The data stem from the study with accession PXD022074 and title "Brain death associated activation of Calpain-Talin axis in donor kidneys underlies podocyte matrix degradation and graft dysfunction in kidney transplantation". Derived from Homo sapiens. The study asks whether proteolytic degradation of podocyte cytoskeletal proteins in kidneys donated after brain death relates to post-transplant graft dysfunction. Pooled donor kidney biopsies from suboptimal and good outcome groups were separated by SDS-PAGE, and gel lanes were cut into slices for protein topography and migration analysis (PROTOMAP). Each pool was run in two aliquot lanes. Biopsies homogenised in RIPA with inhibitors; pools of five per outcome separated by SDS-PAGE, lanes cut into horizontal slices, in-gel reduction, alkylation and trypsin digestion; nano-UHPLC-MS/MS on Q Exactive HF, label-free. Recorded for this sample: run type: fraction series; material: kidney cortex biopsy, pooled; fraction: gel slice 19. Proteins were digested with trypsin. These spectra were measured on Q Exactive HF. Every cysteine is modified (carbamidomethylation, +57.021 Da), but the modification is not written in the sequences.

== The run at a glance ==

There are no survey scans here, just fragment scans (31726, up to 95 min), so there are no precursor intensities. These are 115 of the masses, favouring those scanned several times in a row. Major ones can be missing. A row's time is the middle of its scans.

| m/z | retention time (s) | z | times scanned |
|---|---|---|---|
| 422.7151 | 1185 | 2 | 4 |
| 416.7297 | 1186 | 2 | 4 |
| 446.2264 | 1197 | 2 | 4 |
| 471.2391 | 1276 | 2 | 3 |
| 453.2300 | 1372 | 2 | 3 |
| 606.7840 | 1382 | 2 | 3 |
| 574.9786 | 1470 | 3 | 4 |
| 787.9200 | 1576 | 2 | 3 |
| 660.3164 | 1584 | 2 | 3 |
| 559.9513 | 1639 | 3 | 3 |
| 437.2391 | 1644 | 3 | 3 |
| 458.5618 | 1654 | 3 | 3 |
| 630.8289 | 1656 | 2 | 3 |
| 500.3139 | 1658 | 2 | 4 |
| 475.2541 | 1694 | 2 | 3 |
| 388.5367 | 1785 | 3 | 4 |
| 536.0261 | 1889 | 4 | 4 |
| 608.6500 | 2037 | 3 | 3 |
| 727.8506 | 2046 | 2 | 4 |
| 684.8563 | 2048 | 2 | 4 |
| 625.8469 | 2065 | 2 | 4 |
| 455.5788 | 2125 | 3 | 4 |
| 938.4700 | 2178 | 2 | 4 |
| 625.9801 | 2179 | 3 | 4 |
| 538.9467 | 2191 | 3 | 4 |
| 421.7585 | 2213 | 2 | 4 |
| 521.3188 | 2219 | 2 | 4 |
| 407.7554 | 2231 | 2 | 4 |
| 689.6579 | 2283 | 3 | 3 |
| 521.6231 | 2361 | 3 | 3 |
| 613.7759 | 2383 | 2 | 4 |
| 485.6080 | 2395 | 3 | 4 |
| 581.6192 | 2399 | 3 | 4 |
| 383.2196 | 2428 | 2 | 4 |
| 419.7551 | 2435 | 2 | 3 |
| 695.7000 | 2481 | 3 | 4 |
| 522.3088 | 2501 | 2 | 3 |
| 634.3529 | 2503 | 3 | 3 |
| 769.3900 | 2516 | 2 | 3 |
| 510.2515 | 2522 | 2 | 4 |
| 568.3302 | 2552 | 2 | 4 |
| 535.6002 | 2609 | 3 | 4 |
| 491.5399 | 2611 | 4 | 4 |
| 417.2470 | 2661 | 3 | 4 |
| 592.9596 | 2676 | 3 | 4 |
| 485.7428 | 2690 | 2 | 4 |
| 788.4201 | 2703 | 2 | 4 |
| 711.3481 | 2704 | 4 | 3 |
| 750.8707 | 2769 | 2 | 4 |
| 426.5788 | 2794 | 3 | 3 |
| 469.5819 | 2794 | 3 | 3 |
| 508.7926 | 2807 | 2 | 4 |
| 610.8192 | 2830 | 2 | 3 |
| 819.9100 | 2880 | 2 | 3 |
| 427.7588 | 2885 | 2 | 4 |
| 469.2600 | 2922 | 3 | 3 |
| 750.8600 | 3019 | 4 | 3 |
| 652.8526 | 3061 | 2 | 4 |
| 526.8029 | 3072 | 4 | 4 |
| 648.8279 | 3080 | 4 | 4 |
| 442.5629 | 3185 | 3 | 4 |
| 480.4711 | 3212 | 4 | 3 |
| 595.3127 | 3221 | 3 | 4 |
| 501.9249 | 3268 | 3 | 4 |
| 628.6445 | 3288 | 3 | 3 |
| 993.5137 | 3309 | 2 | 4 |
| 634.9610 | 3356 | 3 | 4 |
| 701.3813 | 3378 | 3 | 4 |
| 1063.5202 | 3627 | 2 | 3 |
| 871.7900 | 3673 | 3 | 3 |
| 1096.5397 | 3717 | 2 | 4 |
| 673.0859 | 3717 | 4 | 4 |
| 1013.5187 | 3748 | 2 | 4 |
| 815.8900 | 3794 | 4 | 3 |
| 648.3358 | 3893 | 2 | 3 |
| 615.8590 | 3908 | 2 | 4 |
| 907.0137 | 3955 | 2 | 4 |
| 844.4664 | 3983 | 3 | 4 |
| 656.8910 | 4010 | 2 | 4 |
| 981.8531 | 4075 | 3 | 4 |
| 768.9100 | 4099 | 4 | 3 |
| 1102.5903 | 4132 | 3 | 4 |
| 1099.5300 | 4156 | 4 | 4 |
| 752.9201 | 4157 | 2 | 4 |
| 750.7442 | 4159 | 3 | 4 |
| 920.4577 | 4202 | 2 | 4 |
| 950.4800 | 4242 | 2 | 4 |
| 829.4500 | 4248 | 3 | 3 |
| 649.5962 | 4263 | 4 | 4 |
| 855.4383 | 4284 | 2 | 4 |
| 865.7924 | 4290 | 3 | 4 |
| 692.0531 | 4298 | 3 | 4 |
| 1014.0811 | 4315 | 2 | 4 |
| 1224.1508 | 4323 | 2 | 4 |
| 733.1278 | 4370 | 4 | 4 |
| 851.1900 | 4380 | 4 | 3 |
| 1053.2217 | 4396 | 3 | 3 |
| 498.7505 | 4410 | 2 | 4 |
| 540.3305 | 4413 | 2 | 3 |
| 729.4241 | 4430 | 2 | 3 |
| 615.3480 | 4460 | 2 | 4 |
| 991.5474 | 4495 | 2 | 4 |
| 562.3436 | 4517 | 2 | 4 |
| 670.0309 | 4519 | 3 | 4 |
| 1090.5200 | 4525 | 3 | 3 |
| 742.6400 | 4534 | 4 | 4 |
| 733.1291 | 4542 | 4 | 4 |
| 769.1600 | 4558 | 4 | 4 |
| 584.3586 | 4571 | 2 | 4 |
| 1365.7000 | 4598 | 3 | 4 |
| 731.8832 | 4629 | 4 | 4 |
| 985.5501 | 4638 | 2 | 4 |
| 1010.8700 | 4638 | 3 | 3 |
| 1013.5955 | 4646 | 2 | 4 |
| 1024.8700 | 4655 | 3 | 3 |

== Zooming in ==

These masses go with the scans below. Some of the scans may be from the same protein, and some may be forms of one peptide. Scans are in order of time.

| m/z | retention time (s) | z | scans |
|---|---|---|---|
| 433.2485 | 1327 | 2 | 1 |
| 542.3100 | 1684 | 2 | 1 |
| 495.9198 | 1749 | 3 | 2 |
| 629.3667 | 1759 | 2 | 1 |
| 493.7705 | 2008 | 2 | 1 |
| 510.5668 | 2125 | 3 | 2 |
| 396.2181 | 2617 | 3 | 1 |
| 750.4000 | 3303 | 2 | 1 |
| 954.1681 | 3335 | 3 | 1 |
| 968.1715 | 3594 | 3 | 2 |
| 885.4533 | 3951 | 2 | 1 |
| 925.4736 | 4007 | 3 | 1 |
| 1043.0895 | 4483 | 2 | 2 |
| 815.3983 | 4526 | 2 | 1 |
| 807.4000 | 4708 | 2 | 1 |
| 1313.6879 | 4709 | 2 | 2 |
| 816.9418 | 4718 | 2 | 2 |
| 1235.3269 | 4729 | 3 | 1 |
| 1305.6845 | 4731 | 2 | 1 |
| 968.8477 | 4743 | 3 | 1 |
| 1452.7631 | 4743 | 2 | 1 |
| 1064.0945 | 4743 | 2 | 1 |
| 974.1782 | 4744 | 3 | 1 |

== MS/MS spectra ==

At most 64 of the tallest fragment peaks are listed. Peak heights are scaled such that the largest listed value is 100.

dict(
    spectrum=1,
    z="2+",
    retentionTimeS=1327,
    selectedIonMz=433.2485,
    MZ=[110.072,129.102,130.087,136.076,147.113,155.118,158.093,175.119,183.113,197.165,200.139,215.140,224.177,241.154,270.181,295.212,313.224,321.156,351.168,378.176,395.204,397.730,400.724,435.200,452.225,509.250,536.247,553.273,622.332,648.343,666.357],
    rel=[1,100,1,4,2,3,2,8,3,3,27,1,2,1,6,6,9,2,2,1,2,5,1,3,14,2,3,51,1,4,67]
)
Candidate sequences:
  AKITGGYR | very high
Peak labels: imm(Y) (136.076), y1-NH3 (158.093), y1 (175.119), b2-NH3 (183.113), b2 (200.139), int IT (215.140), b3-H2O (295.212), b3 (313.224), y2-NH3 (321.156), y3-NH3 (378.176), y3 (395.204), y7++ (397.730), y4-NH3 (435.200), y4 (452.225), y5-NH3 (536.247), y5 (553.273), y6-H2O (648.343), y6 (666.357)

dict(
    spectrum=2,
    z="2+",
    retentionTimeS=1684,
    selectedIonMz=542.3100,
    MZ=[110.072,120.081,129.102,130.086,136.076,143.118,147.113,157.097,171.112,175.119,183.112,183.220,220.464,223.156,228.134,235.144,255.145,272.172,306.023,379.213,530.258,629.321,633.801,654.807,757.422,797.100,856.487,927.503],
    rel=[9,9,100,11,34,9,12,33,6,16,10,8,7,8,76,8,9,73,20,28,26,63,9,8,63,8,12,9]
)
Candidate sequences:
  GVAVKVEEPR | very high
Peak labels: a2 (129.102), int VA-CO (143.118), b2 (157.097), int VA (171.112), y1 (175.119), b3 (228.134), y2-NH3 (255.145), y2 (272.172), y6++ (379.213), y4 (530.258), y5 (629.321), y6 (757.422), y7 (856.487)

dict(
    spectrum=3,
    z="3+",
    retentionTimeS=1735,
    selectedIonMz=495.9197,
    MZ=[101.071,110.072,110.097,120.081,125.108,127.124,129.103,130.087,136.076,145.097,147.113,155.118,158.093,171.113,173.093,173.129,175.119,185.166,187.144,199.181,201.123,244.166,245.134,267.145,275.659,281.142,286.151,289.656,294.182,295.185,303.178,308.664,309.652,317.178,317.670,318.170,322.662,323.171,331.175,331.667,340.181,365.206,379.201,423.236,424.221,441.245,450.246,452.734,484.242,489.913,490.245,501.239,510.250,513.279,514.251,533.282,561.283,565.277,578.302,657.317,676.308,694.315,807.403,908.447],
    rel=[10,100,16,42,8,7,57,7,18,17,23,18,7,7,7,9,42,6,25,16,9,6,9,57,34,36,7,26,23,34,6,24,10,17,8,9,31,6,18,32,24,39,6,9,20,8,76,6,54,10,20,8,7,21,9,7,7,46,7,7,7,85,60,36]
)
Candidate sequences:
  (+26.02)-KGQTHTLEDFQR | high
Peak labels: imm(Q) (101.071), imm(H) (110.072), imm(F) (120.081), a1 (127.124), b1 (155.118), y1-NH3 (158.093), y1 (175.119), b5-NH3++ (281.142), y2-NH3 (286.151), b5++ (289.656), y2 (303.178), b3-NH3 (323.171), b6-H2O++ (331.175), b6-NH3++ (331.667), b6++ (340.181), b4-H2O (423.236), b4-NH3 (424.221), b4 (441.245), y3 (450.246), b8-NH3++ (452.734), parent-H2O+++ (489.913), parent-NH3+++ (490.245), y8-H2O++ (514.251), b5-NH3 (561.283), y4 (565.277), b5 (578.302), y11-H2O++ (657.317), y5-H2O (676.308), y5 (694.315), y6 (807.403), y7 (908.447)

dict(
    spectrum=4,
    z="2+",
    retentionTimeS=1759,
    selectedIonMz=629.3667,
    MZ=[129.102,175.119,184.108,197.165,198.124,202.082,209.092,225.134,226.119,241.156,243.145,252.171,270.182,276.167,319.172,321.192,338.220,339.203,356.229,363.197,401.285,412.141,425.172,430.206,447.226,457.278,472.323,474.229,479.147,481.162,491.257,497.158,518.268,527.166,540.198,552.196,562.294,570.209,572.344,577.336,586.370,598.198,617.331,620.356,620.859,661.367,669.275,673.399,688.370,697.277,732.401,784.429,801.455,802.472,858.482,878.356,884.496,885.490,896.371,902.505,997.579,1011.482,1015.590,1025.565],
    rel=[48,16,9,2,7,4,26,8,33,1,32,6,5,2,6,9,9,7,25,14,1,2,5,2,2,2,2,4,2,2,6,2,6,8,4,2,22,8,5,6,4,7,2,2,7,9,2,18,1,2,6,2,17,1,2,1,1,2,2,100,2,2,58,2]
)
Candidate sequences:
  NKITQSNAILR | very high
Peak labels: y1 (175.119), int SN (202.082), b2-H2O (225.134), b2-NH3 (226.119), b2 (243.145), b3-H2O (338.220), b3-NH3 (339.203), b3 (356.229), y3 (401.285), b4 (457.278), y4 (472.323), y10++ (572.344), y5 (586.370), parent-H2O++ (620.356), parent-NH3++ (620.859), y6 (673.399), y7-NH3 (784.429), y7 (801.455), y8-H2O (884.496), y8-NH3 (885.490), y8 (902.505), y9-H2O (997.579), y9 (1015.590)

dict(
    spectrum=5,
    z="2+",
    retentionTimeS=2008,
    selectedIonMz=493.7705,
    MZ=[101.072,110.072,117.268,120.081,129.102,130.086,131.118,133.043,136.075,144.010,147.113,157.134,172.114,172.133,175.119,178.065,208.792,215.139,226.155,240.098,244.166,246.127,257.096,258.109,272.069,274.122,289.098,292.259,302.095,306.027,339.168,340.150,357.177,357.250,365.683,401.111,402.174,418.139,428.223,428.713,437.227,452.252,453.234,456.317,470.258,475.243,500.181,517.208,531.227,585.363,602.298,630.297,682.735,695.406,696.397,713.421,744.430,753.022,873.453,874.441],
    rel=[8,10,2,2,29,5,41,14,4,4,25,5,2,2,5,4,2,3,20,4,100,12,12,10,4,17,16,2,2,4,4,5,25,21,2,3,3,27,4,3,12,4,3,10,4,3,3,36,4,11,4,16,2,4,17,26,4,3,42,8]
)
Candidate sequences:
  ICQEVLPK | very high
Peak labels: imm(Q) (101.072), y1-H2O (129.102), y1-NH3 (130.086), imm(C(cam)) (133.043), y1 (147.113), y2-H2O (226.155), int QE-H2O (240.098), y2 (244.166), a2 (246.127), int QE (258.109), b2 (274.122), int CQ (289.098), int QEV-H2O (339.168), int QEV (357.177), y3 (357.250), b3 (402.174), int CQE (418.139), y7-H2O++ (428.223), y7-NH3++ (428.713), y7++ (437.227), y4 (456.317), int QEVL (470.258), int CQEV (517.208), b4 (531.227), y5 (585.363), a5 (602.298), b5 (630.297), y6-H2O (695.406), y6-NH3 (696.397), y6 (713.421), y7 (873.453)

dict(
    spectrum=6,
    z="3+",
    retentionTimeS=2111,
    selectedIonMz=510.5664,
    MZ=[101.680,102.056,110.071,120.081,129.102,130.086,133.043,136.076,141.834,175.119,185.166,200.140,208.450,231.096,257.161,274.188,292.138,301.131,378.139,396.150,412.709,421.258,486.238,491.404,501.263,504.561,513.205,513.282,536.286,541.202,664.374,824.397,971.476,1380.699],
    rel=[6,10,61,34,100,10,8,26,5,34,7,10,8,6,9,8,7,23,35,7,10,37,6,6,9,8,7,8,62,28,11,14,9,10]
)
Candidate sequences:
  EEHYFCKDFVR | very high
Peak labels: a1 (102.056), imm(H) (110.071), imm(F) (120.081), imm(C(cam)) (133.043), imm(Y) (136.076), y1 (175.119), a2 (231.096), y2-NH3 (257.161), y2 (274.188), int HY (301.131), b3-H2O (378.139), b3 (396.150), y6++ (412.709), y3 (421.258), y7++ (486.238), parent-H2O+++ (504.561), y4 (536.286), b4-H2O (541.202), y5 (664.374), y6 (824.397), y7 (971.476)

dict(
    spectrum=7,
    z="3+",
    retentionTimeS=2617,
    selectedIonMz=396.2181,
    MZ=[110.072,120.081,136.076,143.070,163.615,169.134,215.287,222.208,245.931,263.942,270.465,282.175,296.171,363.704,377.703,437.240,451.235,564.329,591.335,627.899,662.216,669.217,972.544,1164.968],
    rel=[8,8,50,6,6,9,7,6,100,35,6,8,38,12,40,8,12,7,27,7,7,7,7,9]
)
Candidate sequences:
  SRLPHYFPVA | high
Peak labels: imm(H) (110.072), imm(F) (120.081), imm(Y) (136.076), b5++ (296.171), b6++ (377.703), b7++ (451.235), b5 (591.335)

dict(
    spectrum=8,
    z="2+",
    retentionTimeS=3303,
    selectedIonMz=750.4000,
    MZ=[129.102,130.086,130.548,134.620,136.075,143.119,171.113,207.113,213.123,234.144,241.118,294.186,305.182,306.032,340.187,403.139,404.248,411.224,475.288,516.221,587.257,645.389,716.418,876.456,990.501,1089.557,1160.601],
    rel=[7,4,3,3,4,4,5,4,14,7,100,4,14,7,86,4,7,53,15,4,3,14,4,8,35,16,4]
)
Candidate sequences:
  (+26.02)-VDVAVNCAGIAVASK | high
Peak labels: y1-H2O (129.102), y1-NH3 (130.086), int VA-CO (143.119), int VA (171.113), a2 (213.123), y2 (234.144), b2 (241.118), y3 (305.182), b3 (340.187), int NCAG (403.139), y4 (404.248), b4 (411.224), y5 (475.288), y7 (645.389), y8 (716.418), y9 (876.456), y10 (990.501), y11 (1089.557), y12 (1160.601)

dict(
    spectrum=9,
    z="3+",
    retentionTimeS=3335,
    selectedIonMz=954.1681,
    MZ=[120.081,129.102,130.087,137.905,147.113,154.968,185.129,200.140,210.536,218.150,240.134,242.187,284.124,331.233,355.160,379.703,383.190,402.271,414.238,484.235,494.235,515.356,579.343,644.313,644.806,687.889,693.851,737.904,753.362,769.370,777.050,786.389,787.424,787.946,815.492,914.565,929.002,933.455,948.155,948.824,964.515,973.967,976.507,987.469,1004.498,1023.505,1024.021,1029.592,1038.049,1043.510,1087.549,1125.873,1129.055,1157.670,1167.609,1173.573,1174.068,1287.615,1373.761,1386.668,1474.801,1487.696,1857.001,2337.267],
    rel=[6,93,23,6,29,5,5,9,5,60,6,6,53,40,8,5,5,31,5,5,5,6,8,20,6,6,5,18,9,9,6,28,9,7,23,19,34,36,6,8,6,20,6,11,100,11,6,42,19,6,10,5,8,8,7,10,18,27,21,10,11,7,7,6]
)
Candidate sequences:
  KLGNNCVFAPADVTSEKDVQTALALAK | very high
Peak labels: imm(F) (120.081), y1-H2O (129.102), y1-NH3 (130.087), y1 (147.113), int AL (185.129), y2-H2O (200.140), y2 (218.150), int APA (240.134), b2 (242.187), int PAD (284.124), y3 (331.233), int APAD (355.160), int PADV (383.190), y4 (402.271), b9-NH3++ (494.235), y5 (515.356), y11++ (579.343), b12++ (644.313), b13++ (693.851), y14++ (737.904), b7-NH3 (769.370), b7 (786.389), y8 (815.492), y9 (914.565), y18++ (929.002), b8 (933.455), parent-H2O+++ (948.155), y19++ (964.515), b18++ (973.967), a9 (976.507), b9-NH3 (987.469), b9 (1004.498), b19++ (1023.505), y10 (1029.592), y20++ (1038.049), b20++ (1087.549), b21-H2O++ (1129.055), y11 (1157.670), y22++ (1167.609), b22++ (1173.573), b22++ M+1 (1174.068), b12 (1287.615), y13 (1373.761), b13 (1386.668), y14 (1474.801), y18 (1857.001)

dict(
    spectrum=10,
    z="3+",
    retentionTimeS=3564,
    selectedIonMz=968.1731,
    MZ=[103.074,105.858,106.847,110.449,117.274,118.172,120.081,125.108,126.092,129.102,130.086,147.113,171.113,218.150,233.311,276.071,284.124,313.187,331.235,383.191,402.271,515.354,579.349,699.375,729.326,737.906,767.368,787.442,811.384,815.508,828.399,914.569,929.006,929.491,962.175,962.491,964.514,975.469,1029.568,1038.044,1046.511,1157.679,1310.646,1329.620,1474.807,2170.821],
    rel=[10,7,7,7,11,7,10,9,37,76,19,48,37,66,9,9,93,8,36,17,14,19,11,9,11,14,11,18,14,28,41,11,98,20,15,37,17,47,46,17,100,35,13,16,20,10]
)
Relative to scan 9, the neutral mass is about 42.01 Da heavier. Shared peaks include scan 9's y9, y11, y11++, y14, y14++, y18++, y19++ and y20++. Shifted by that mass: that scan's b7 to 828.399, b8 to 975.469, b9 to 1046.511, b12 to 1329.620.
Candidate sequences:
  (+42.01)-KLGNNCVFAPADVTSEKDVQTALALAK | high
Peak labels: imm(F) (120.081), y1-H2O (129.102), y1-NH3 (130.086), y1 (147.113), b1 (171.113), y2 (218.150), int PAD (284.124), y3 (331.235), int PADV (383.191), y4 (402.271), y5 (515.354), y11++ (579.349), b6 (729.326), y14++ (737.906), y15++ (787.442), b7-NH3 (811.384), y8 (815.508), b7 (828.399), y9 (914.569), y18++ (929.006), parent-H2O+++ (962.175), parent-NH3+++ (962.491), y19++ (964.514), b8 (975.469), y20++ (1038.044), b9 (1046.511), y11 (1157.679), b12 (1329.620), y14 (1474.807)

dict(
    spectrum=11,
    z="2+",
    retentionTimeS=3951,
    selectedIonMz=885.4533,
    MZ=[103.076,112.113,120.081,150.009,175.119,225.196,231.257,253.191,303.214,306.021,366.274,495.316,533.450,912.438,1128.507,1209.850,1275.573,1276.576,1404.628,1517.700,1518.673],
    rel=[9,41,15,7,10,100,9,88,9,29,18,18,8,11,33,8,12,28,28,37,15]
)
Candidate sequences:
  (+26.02)-LLLEFTDTSYEEKR | high
Peak labels: a1 (112.113), imm(F) (120.081), y1 (175.119), a2 (225.196), b2 (253.191), y2 (303.214), b3 (366.274), b4 (495.316), y7 (912.438), y9 (1128.507), y10 (1275.573), y11 (1404.628), y12 (1517.700)

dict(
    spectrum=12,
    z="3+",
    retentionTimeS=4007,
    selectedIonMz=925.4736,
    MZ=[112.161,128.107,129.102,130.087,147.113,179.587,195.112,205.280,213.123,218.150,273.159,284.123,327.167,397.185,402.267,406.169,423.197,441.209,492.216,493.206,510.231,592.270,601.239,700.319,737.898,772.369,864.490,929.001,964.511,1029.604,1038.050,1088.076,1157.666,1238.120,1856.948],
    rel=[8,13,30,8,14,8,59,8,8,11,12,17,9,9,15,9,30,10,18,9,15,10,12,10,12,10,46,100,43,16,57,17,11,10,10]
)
Candidate sequences:
  (+42.01)-LGNNCVFAPADVTSEKDVQTALALAK | very low
Peak labels: a1 (128.107), y1-H2O (129.102), y1-NH3 (130.087), y1 (147.113), b2-H2O (195.112), b2 (213.123), y2 (218.150), int PAD (284.123), b3 (327.167), y4 (402.267), b4-H2O (423.197), b4 (441.209), b5 (601.239), b6 (700.319), y14++ (737.898), y18++ (929.001), y19++ (964.511), y10 (1029.604), y20++ (1038.050)

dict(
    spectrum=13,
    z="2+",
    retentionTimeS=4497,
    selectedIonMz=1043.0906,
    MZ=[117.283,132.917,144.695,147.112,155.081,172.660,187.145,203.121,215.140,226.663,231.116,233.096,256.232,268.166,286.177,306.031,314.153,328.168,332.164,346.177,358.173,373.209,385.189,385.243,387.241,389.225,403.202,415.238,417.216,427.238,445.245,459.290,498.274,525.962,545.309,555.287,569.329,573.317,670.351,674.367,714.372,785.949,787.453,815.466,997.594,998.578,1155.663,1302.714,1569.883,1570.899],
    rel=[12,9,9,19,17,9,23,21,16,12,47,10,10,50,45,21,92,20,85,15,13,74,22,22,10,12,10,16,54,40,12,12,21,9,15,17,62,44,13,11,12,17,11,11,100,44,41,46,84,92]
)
Candidate sequences:
  VMTIAPGLFGTPLLTSLPEK | very high
Peak labels: y1 (147.112), int PG (155.081), int TI-CO (187.145), a2 (203.121), int TI (215.140), b2 (231.116), int MT (233.096), int PGL (268.166), int TIA (286.177), b3-H2O (314.153), int MTI-H2O (328.168), b3 (332.164), int MTI (346.177), y3 (373.209), int MTIA (417.216), b4-H2O (427.238), b4 (445.245), b5-H2O (498.274), y11-H2O++ (569.329), y5 (573.317), b7 (670.351), y6 (674.367), y7 (787.453), y9 (997.594), y11 (1155.663), y12 (1302.714), y15 (1569.883), y15 M+1 (1570.899)

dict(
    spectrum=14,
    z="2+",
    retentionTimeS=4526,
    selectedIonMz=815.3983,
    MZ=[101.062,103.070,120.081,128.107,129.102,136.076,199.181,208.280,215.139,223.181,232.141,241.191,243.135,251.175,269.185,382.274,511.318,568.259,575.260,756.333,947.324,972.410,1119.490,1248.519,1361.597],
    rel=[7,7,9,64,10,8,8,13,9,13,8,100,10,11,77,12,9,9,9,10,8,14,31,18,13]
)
Candidate sequences:
  (+42.01)-LLLEFTDTSYEEK | moderate
Peak labels: imm(F) (120.081), a1 (128.107), y1-H2O (129.102), imm(Y) (136.076), int LE-CO (215.139), a2 (241.191), int LE (243.135), b2-H2O (251.175), b2 (269.185), b3 (382.274), b4 (511.318), y4 (568.259), y6 (756.333), y8 (972.410), y9 (1119.490), y10 (1248.519), y11 (1361.597)

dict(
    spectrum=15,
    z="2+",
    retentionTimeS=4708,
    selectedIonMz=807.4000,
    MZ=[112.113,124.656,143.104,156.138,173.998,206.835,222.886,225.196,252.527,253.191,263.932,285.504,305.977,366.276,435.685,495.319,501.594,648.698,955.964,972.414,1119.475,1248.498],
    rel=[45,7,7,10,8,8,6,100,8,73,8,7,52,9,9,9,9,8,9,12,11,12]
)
Candidate sequences:
  (+26.02)-LLLEFTDTSYEEK | low
Peak labels: a1 (112.113), a2 (225.196), b2 (253.191), b3 (366.276), b4 (495.319), y8 (972.414), y9 (1119.475)

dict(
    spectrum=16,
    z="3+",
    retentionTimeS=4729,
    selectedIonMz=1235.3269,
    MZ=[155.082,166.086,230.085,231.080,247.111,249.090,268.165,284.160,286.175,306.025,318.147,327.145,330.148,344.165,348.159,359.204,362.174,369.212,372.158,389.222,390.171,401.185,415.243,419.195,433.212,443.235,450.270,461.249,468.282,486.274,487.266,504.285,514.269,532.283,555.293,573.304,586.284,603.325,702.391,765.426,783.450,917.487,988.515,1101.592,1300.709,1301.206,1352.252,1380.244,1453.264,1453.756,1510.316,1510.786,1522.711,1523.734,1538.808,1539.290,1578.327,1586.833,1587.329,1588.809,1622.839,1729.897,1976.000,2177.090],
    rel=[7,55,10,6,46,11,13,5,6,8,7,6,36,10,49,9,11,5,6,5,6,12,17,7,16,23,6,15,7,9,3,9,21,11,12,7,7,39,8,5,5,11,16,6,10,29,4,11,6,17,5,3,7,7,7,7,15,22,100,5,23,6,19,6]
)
Candidate sequences:
  VM(+15.99)TIAPGLFGTPLLTSLPEKVCNFLASQVPFPSR | high
Peak labels: int PG (155.082), int M(+15.99)T-H2O (231.080), b2 (247.111), int M(+15.99)T (249.090), int PGL (268.165), b3-CH4SO (284.160), int TIA (286.175), b3-H2O (330.148), int M(+15.99)TI-H2O (344.165), b3 (348.159), y3 (359.204), int M(+15.99)TI (362.174), int GTPL (369.212), int M(+15.99)TIA (433.212), b4-H2O (443.235), b4 (461.249), b5-CH4SO (468.282), a5 (504.285), b5-H2O (514.269), b5 (532.283), int PGLFGT (573.304), y5 (603.325), y6 (702.391), y8 (917.487), y9 (988.515), y10 (1101.592), y23++ (1300.709), y23++ M+1 (1301.206), y26++ (1453.264), y26++ M+1 (1453.756), y29-NH3++ (1578.327), y29++ (1586.833), y17 (1976.000)

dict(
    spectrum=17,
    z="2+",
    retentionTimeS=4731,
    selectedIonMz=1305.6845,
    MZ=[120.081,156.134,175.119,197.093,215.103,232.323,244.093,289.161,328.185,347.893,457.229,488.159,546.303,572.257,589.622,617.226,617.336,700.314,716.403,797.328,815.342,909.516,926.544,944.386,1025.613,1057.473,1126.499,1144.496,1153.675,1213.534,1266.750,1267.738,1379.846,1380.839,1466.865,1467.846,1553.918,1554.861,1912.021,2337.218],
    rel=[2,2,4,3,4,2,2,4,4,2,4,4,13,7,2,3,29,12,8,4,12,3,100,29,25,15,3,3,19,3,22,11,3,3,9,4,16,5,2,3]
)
Candidate sequences:
  (+26.02)-TSIEDQDELSSLLQVPLVAGTVNR | high
Peak labels: y1 (175.119), b2-H2O (197.093), b2 (215.103), int DQ (244.093), y2 (289.161), b3 (328.185), b4 (457.229), y5 (546.303), b5 (572.257), y6 (617.336), b6 (700.314), y7 (716.403), b7-H2O (797.328), b7 (815.342), y9-NH3 (909.516), y9 (926.544), b8 (944.386), y10 (1025.613), b9 (1057.473), b10-H2O (1126.499), b10 (1144.496), y11 (1153.675), b11-H2O (1213.534), y12 (1266.750), y13 (1379.846), y13 M+1 (1380.839), y14 (1466.865), y15 (1553.918)

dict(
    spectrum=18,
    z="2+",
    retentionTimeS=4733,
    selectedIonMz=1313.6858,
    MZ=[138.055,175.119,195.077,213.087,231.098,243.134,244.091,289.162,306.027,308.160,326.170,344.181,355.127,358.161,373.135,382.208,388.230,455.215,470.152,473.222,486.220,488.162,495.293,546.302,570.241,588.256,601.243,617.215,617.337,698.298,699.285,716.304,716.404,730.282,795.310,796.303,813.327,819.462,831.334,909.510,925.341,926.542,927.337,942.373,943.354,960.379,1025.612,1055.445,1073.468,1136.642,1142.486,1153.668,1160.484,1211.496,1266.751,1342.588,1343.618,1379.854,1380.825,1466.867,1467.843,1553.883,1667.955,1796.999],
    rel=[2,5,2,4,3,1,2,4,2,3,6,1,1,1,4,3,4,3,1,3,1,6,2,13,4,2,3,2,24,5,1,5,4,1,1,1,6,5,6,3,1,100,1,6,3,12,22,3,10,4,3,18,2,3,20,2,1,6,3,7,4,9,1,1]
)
Against scan 17, this peptide measures about 16.00 Da heavier. The peaks in common include that scan's y5, y6, y7, y9, y10, y11, y12 and y14. Shifted by that mass: that scan's b3 to 344.181, b4 to 473.222, b5 to 588.256, b6 to 716.304, b7 to 831.334.
Candidate sequences:
  (+42.01)-TSIEDQDELSSLLQVPLVAGTVNR | moderate
Peak labels: y1 (175.119), b2-H2O (213.087), b2 (231.098), int IE (243.134), int DQ (244.091), y2 (289.162), b3-H2O (326.170), b3 (344.181), int EDQ-H2O (355.127), int IED (358.161), int EDQ (373.135), y3 (388.230), b4-H2O (455.215), b4 (473.222), int IEDQ (486.220), int EDQD (488.162), y5 (546.302), b5-H2O (570.241), b5 (588.256), y6 (617.337), b6-H2O (698.298), b6-NH3 (699.285), b6 (716.304), y7 (716.404), b7-H2O (813.327), b7 (831.334), y9-NH3 (909.510), y9 (926.542), b8-H2O (942.373), b8-NH3 (943.354), b8 (960.379), y10 (1025.612), b9-H2O (1055.445), b9 (1073.468), y11-NH3 (1136.642), b10-H2O (1142.486), y11 (1153.668), b10 (1160.484), y12 (1266.751), b12-H2O (1342.588), y14 (1466.867), y15 (1553.883)

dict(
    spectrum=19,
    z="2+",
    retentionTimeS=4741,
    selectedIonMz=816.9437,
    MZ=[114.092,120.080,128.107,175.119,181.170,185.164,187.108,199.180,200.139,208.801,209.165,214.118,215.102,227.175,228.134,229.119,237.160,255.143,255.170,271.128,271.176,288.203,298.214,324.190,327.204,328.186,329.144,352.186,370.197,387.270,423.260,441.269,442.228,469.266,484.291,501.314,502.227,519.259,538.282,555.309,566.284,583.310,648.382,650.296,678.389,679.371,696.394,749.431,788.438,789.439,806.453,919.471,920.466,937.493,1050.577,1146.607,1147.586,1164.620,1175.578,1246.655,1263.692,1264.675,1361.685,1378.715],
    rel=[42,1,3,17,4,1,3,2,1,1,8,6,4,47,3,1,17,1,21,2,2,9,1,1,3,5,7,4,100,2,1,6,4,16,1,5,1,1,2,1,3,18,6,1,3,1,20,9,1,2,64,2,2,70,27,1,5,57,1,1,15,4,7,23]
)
Candidate sequences:
  (+42.01)-VLDVNLMGTFNVIR | moderate
Peak labels: a1 (114.092), imm(F) (120.080), y1 (175.119), int DV-CO (187.108), int NL-CO (200.139), int VN (214.118), int DV (215.102), a2 (227.175), int NL (228.134), int LD (229.119), b2-H2O (237.160), b2 (255.170), y2-NH3 (271.176), y2 (288.203), int VNL (327.204), int LDV (328.186), int DVN (329.144), b3-H2O (352.186), b3 (370.197), y3 (387.270), a4 (441.269), int LDVN (442.228), b4 (469.266), y4-NH3 (484.291), y4 (501.314), b5-NH3 (566.284), b5 (583.310), y5 (648.382), b6-H2O (678.389), b6-NH3 (679.371), b6 (696.394), y6 (749.431), y7-H2O (788.438), y7 (806.453), y8-NH3 (920.466), y8 (937.493), y9 (1050.577), y10-H2O (1146.607), y10-NH3 (1147.586), y10 (1164.620), y11-NH3 (1246.655), y11 (1263.692), y12-NH3 (1361.685), y12 (1378.715)

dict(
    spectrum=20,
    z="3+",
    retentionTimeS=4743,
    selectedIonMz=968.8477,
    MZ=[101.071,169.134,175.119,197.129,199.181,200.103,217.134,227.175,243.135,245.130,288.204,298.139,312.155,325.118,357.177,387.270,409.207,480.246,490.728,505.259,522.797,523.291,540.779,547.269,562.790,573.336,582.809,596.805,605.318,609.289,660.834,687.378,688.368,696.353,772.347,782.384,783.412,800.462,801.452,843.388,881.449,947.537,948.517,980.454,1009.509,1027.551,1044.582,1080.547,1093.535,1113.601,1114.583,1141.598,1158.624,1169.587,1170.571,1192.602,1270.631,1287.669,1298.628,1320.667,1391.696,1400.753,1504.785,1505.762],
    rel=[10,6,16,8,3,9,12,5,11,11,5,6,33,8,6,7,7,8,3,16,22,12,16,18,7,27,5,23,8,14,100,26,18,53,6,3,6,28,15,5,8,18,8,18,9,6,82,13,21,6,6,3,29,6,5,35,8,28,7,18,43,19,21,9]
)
Candidate sequences:
  (+26.02)-LGDPAEYAHLVQAIIENPFLNGEVIR | high
Peak labels: imm(Q) (101.071), a2 (169.134), y1 (175.119), b2 (197.129), int II-CO (199.181), int QA (200.103), int PF-CO (217.134), int II (227.175), int IE (243.135), int PF (245.130), y2 (288.204), int PAE (298.139), b3 (312.155), int IEN (357.177), y3 (387.270), b4 (409.207), b5 (480.246), b9++ (490.728), y9++ (522.797), b10++ (547.269), y5 (573.336), b11++ (596.805), b6 (609.289), b12++ (660.834), y6 (687.378), b13++ (696.353), b7 (772.347), y7 (800.462), b8 (843.388), y8 (947.537), b9 (980.454), y9-NH3 (1027.551), y9 (1044.582), b10 (1093.535), y10-NH3 (1141.598), y10 (1158.624), b11 (1192.602), y11-NH3 (1270.631), y11 (1287.669), b12 (1320.667), b13 (1391.696), y12 (1400.753), b14 (1504.785)

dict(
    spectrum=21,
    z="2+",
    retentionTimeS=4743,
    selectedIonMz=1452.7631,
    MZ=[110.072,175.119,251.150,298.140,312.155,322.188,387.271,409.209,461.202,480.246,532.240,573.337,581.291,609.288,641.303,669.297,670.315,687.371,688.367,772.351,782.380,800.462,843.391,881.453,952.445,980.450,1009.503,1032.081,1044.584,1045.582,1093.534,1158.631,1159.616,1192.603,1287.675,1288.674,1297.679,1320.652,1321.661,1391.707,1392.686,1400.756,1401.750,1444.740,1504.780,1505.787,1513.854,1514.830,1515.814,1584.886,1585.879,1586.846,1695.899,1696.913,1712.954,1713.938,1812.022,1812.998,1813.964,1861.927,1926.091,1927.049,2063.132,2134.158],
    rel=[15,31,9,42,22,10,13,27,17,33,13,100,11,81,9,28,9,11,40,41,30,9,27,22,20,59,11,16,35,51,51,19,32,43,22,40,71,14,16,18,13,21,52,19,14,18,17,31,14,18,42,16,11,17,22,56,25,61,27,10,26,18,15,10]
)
Same neutral mass as scan 20, in a different charge state and at about the same time. Recurring here: that scan's y3, y5, y6, y7, y9, y10, y11 and y12.
Candidate sequences:
  (+26.02)-LGDPAEYAHLVQAIIENPFLNGEVIR | high
Peak labels: imm(H) (110.072), y1 (175.119), int HL (251.150), int PAE (298.140), b3 (312.155), int AHL (322.188), y3 (387.271), b4 (409.209), int PAEY (461.202), b5 (480.246), int PAEYA (532.240), y5 (573.337), a6 (581.291), b6 (609.288), int PAEYAH (669.297), y6 (687.371), b7 (772.351), y7 (800.462), b8 (843.391), b9 (980.450), y9 (1044.584), b10 (1093.534), y10 (1158.631), b11 (1192.603), y11 (1287.675), y23-NH3++ (1288.674), b12 (1320.652), b12 M+1 (1321.661), b13 (1391.707), y12 (1400.756), b14 (1504.780), b14 M+1 (1505.787), y13 (1513.854), y14 (1584.886), y15-NH3 (1695.899), y15-NH3 M+1 (1696.913), y15 (1712.954), y16 (1812.022)

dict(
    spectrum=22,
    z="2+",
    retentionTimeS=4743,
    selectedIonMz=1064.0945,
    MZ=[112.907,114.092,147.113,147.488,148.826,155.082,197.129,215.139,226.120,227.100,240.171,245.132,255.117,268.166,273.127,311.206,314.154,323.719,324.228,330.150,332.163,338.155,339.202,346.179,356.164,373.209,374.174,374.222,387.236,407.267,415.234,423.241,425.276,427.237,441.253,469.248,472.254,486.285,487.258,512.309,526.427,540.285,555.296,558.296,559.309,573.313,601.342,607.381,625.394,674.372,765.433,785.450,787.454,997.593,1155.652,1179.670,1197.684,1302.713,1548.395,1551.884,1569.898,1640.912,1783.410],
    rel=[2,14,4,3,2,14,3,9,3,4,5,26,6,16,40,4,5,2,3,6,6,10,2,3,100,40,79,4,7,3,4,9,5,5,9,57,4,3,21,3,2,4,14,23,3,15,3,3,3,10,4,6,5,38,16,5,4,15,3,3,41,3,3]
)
Relative to scan 13, the neutral mass is about 42.01 Da heavier. Recurring here: scan 13's y1, y3, y6, y7, y9, y11, y12 and y15. Moved by the same mass: that scan's b2 to 273.127, b3 to 374.174, b4 to 487.258.
Candidate sequences:
  (+26.02)-VM(+15.99)TIAPGLFGTPLLTSLPEK | high
Peak labels: y1 (147.113), int PG (155.082), int TI-H2O (197.129), int TI (215.139), int APG (226.120), int PE (227.100), a2 (245.132), b2-H2O (255.117), int PGL (268.166), b2 (273.127), int PLL (324.228), int IAPG (339.202), a3 (346.179), b3-H2O (356.164), y3 (373.209), b3 (374.174), int PGLF (415.234), int TPLL (425.276), b4-H2O (469.248), int PGLFG (472.254), y4 (486.285), b4 (487.258), int PLLTS (512.309), b5-H2O (540.285), b5 (558.296), int PLLTSL (625.394), y6 (674.372), y15++ (785.450), y7 (787.454), y9 (997.593), y11 (1155.652), y12 (1302.713), y15-H2O (1551.884), y15 (1569.898), y16 (1640.912)

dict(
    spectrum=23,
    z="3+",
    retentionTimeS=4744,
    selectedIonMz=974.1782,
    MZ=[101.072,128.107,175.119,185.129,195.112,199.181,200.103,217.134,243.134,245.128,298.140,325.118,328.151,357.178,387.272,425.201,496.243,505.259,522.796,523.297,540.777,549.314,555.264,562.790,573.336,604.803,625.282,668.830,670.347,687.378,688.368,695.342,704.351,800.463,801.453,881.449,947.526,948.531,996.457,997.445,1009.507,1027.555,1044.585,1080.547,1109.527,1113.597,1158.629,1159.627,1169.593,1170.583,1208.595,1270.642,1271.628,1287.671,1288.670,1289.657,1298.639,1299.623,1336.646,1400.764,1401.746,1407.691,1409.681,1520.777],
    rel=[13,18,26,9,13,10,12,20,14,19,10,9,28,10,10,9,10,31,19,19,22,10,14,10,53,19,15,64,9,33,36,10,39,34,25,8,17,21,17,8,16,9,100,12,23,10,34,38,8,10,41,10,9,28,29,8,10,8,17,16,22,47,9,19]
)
Compared with scan 20, the neutral mass is about 15.99 Da heavier. Recurring here: that scan's y6, y7, y8, y9, y9++, y10, y11 and y12. Shifted by that mass: scan 20's b3 to 328.151, b4 to 425.201, b5 to 496.243, b6 to 625.282, b10 to 1109.527.
Candidate sequences:
  (+42.01)-LGDPAEYAHLVQAIIENPFLNGEVIR | moderate
Peak labels: imm(Q) (101.072), a1 (128.107), y1 (175.119), a2 (185.129), b2-H2O (195.112), int QA (200.103), int PF-CO (217.134), int IE (243.134), int PF (245.128), int PAE (298.140), b3 (328.151), int IEN (357.178), y3 (387.272), b4 (425.201), b5 (496.243), y9++ (522.796), y9++ M+1 (523.297), b10++ (555.264), y5 (573.336), b11++ (604.803), b6 (625.282), b12++ (668.830), y6-NH3 (670.347), y6 (687.378), b13-H2O++ (695.342), b13++ (704.351), y7 (800.463), y8 (947.526), y9-NH3 (1027.555), y9 (1044.585), b10 (1109.527), y10 (1158.629), y10 M+1 (1159.627), b11 (1208.595), y11-NH3 (1270.642), y11 (1287.671), y23-NH3++ (1288.670), b12 (1336.646), y12 (1400.764), b13 (1407.691), b14 (1520.777)

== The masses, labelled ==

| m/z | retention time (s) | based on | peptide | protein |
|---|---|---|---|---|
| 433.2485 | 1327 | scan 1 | AKITGGYR | MACROD1 |
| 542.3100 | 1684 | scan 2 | GVAVKVEEPR | MACROD1 |
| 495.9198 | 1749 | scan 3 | (+26.02)-KGQTHTLEDFQR | HSD17B10 |
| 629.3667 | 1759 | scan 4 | NKITQSNAILR | GSTM3 |
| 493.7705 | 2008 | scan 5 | ICQEVLPK | NIPSNAP2 |
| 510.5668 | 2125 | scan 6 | EEHYFCKDFVR | MACROD1 |
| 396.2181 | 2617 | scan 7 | SRLPHYFPVA | MACROD1 |
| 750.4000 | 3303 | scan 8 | (+26.02)-VDVAVNCAGIAVASK | HSD17B10 |
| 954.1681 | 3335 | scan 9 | KLGNNCVFAPADVTSEKDVQTALALAK | HSD17B10 |
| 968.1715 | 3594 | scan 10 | (+42.01)-KLGNNCVFAPADVTSEKDVQTALALAK | HSD17B10 |
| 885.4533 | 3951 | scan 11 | (+26.02)-LLLEFTDTSYEEKR | GSTM3 |
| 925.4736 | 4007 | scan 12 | (+42.01)-LGNNCVFAPADVTSEKDVQTALALAK (only a guess) | HSD17B10, if the peptide is right |
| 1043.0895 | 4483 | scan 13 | VMTIAPGLFGTPLLTSLPEK | HSD17B10 |
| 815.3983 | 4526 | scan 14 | (+42.01)-LLLEFTDTSYEEK (uncertain) | GSTM3, if the peptide is right |
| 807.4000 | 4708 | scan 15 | (+26.02)-LLLEFTDTSYEEK (only a guess) | GSTM3, if the peptide is right |
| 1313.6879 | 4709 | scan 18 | (+42.01)-TSIEDQDELSSLLQVPLVAGTVNR (uncertain) | EIF6, if the peptide is right |
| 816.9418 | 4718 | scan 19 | (+42.01)-VLDVNLMGTFNVIR (uncertain) | HSD17B10, if the peptide is right |
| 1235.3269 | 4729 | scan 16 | VM(+15.99)TIAPGLFGTPLLTSLPEKVCNFLASQVPFPSR | HSD17B10 |
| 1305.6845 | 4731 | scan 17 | (+26.02)-TSIEDQDELSSLLQVPLVAGTVNR | EIF6 |
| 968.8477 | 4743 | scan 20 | (+26.02)-LGDPAEYAHLVQAIIENPFLNGEVIR | HSD17B10 |
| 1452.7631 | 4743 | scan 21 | (+26.02)-LGDPAEYAHLVQAIIENPFLNGEVIR | HSD17B10 |
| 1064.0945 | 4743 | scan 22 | (+26.02)-VM(+15.99)TIAPGLFGTPLLTSLPEK | HSD17B10 |
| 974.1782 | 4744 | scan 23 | (+42.01)-LGDPAEYAHLVQAIIENPFLNGEVIR (uncertain) | HSD17B10, if the peptide is right |

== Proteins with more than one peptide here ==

- Scans 1, 2, 6 and 7: 4 peptides of ADP-ribose glycohydrolase MACROD1 (MACROD1, Q9BQ69). These scans cover residues 111-121, 134-143, 210-217 and 316-325 of its 325 residues.
- Scans 3, 8, 9, 10, 13, 16, 20, 21 and 22: 6 peptides of 3-hydroxyacyl-CoA dehydrogenase type-2 (HSD17B10, Q99714). These scans cover residues 53-79, 85-99, 105-116 and 193-252 of its 261 residues. Scans 12, 19 and 23 may belong here too.
- Scans 4 and 11: 2 peptides of Glutathione S-transferase Mu 3 (GSTM3, P21266). These scans cover residues 23-36 and 72-82 of its 225 residues. Scans 14 and 15 may belong here too.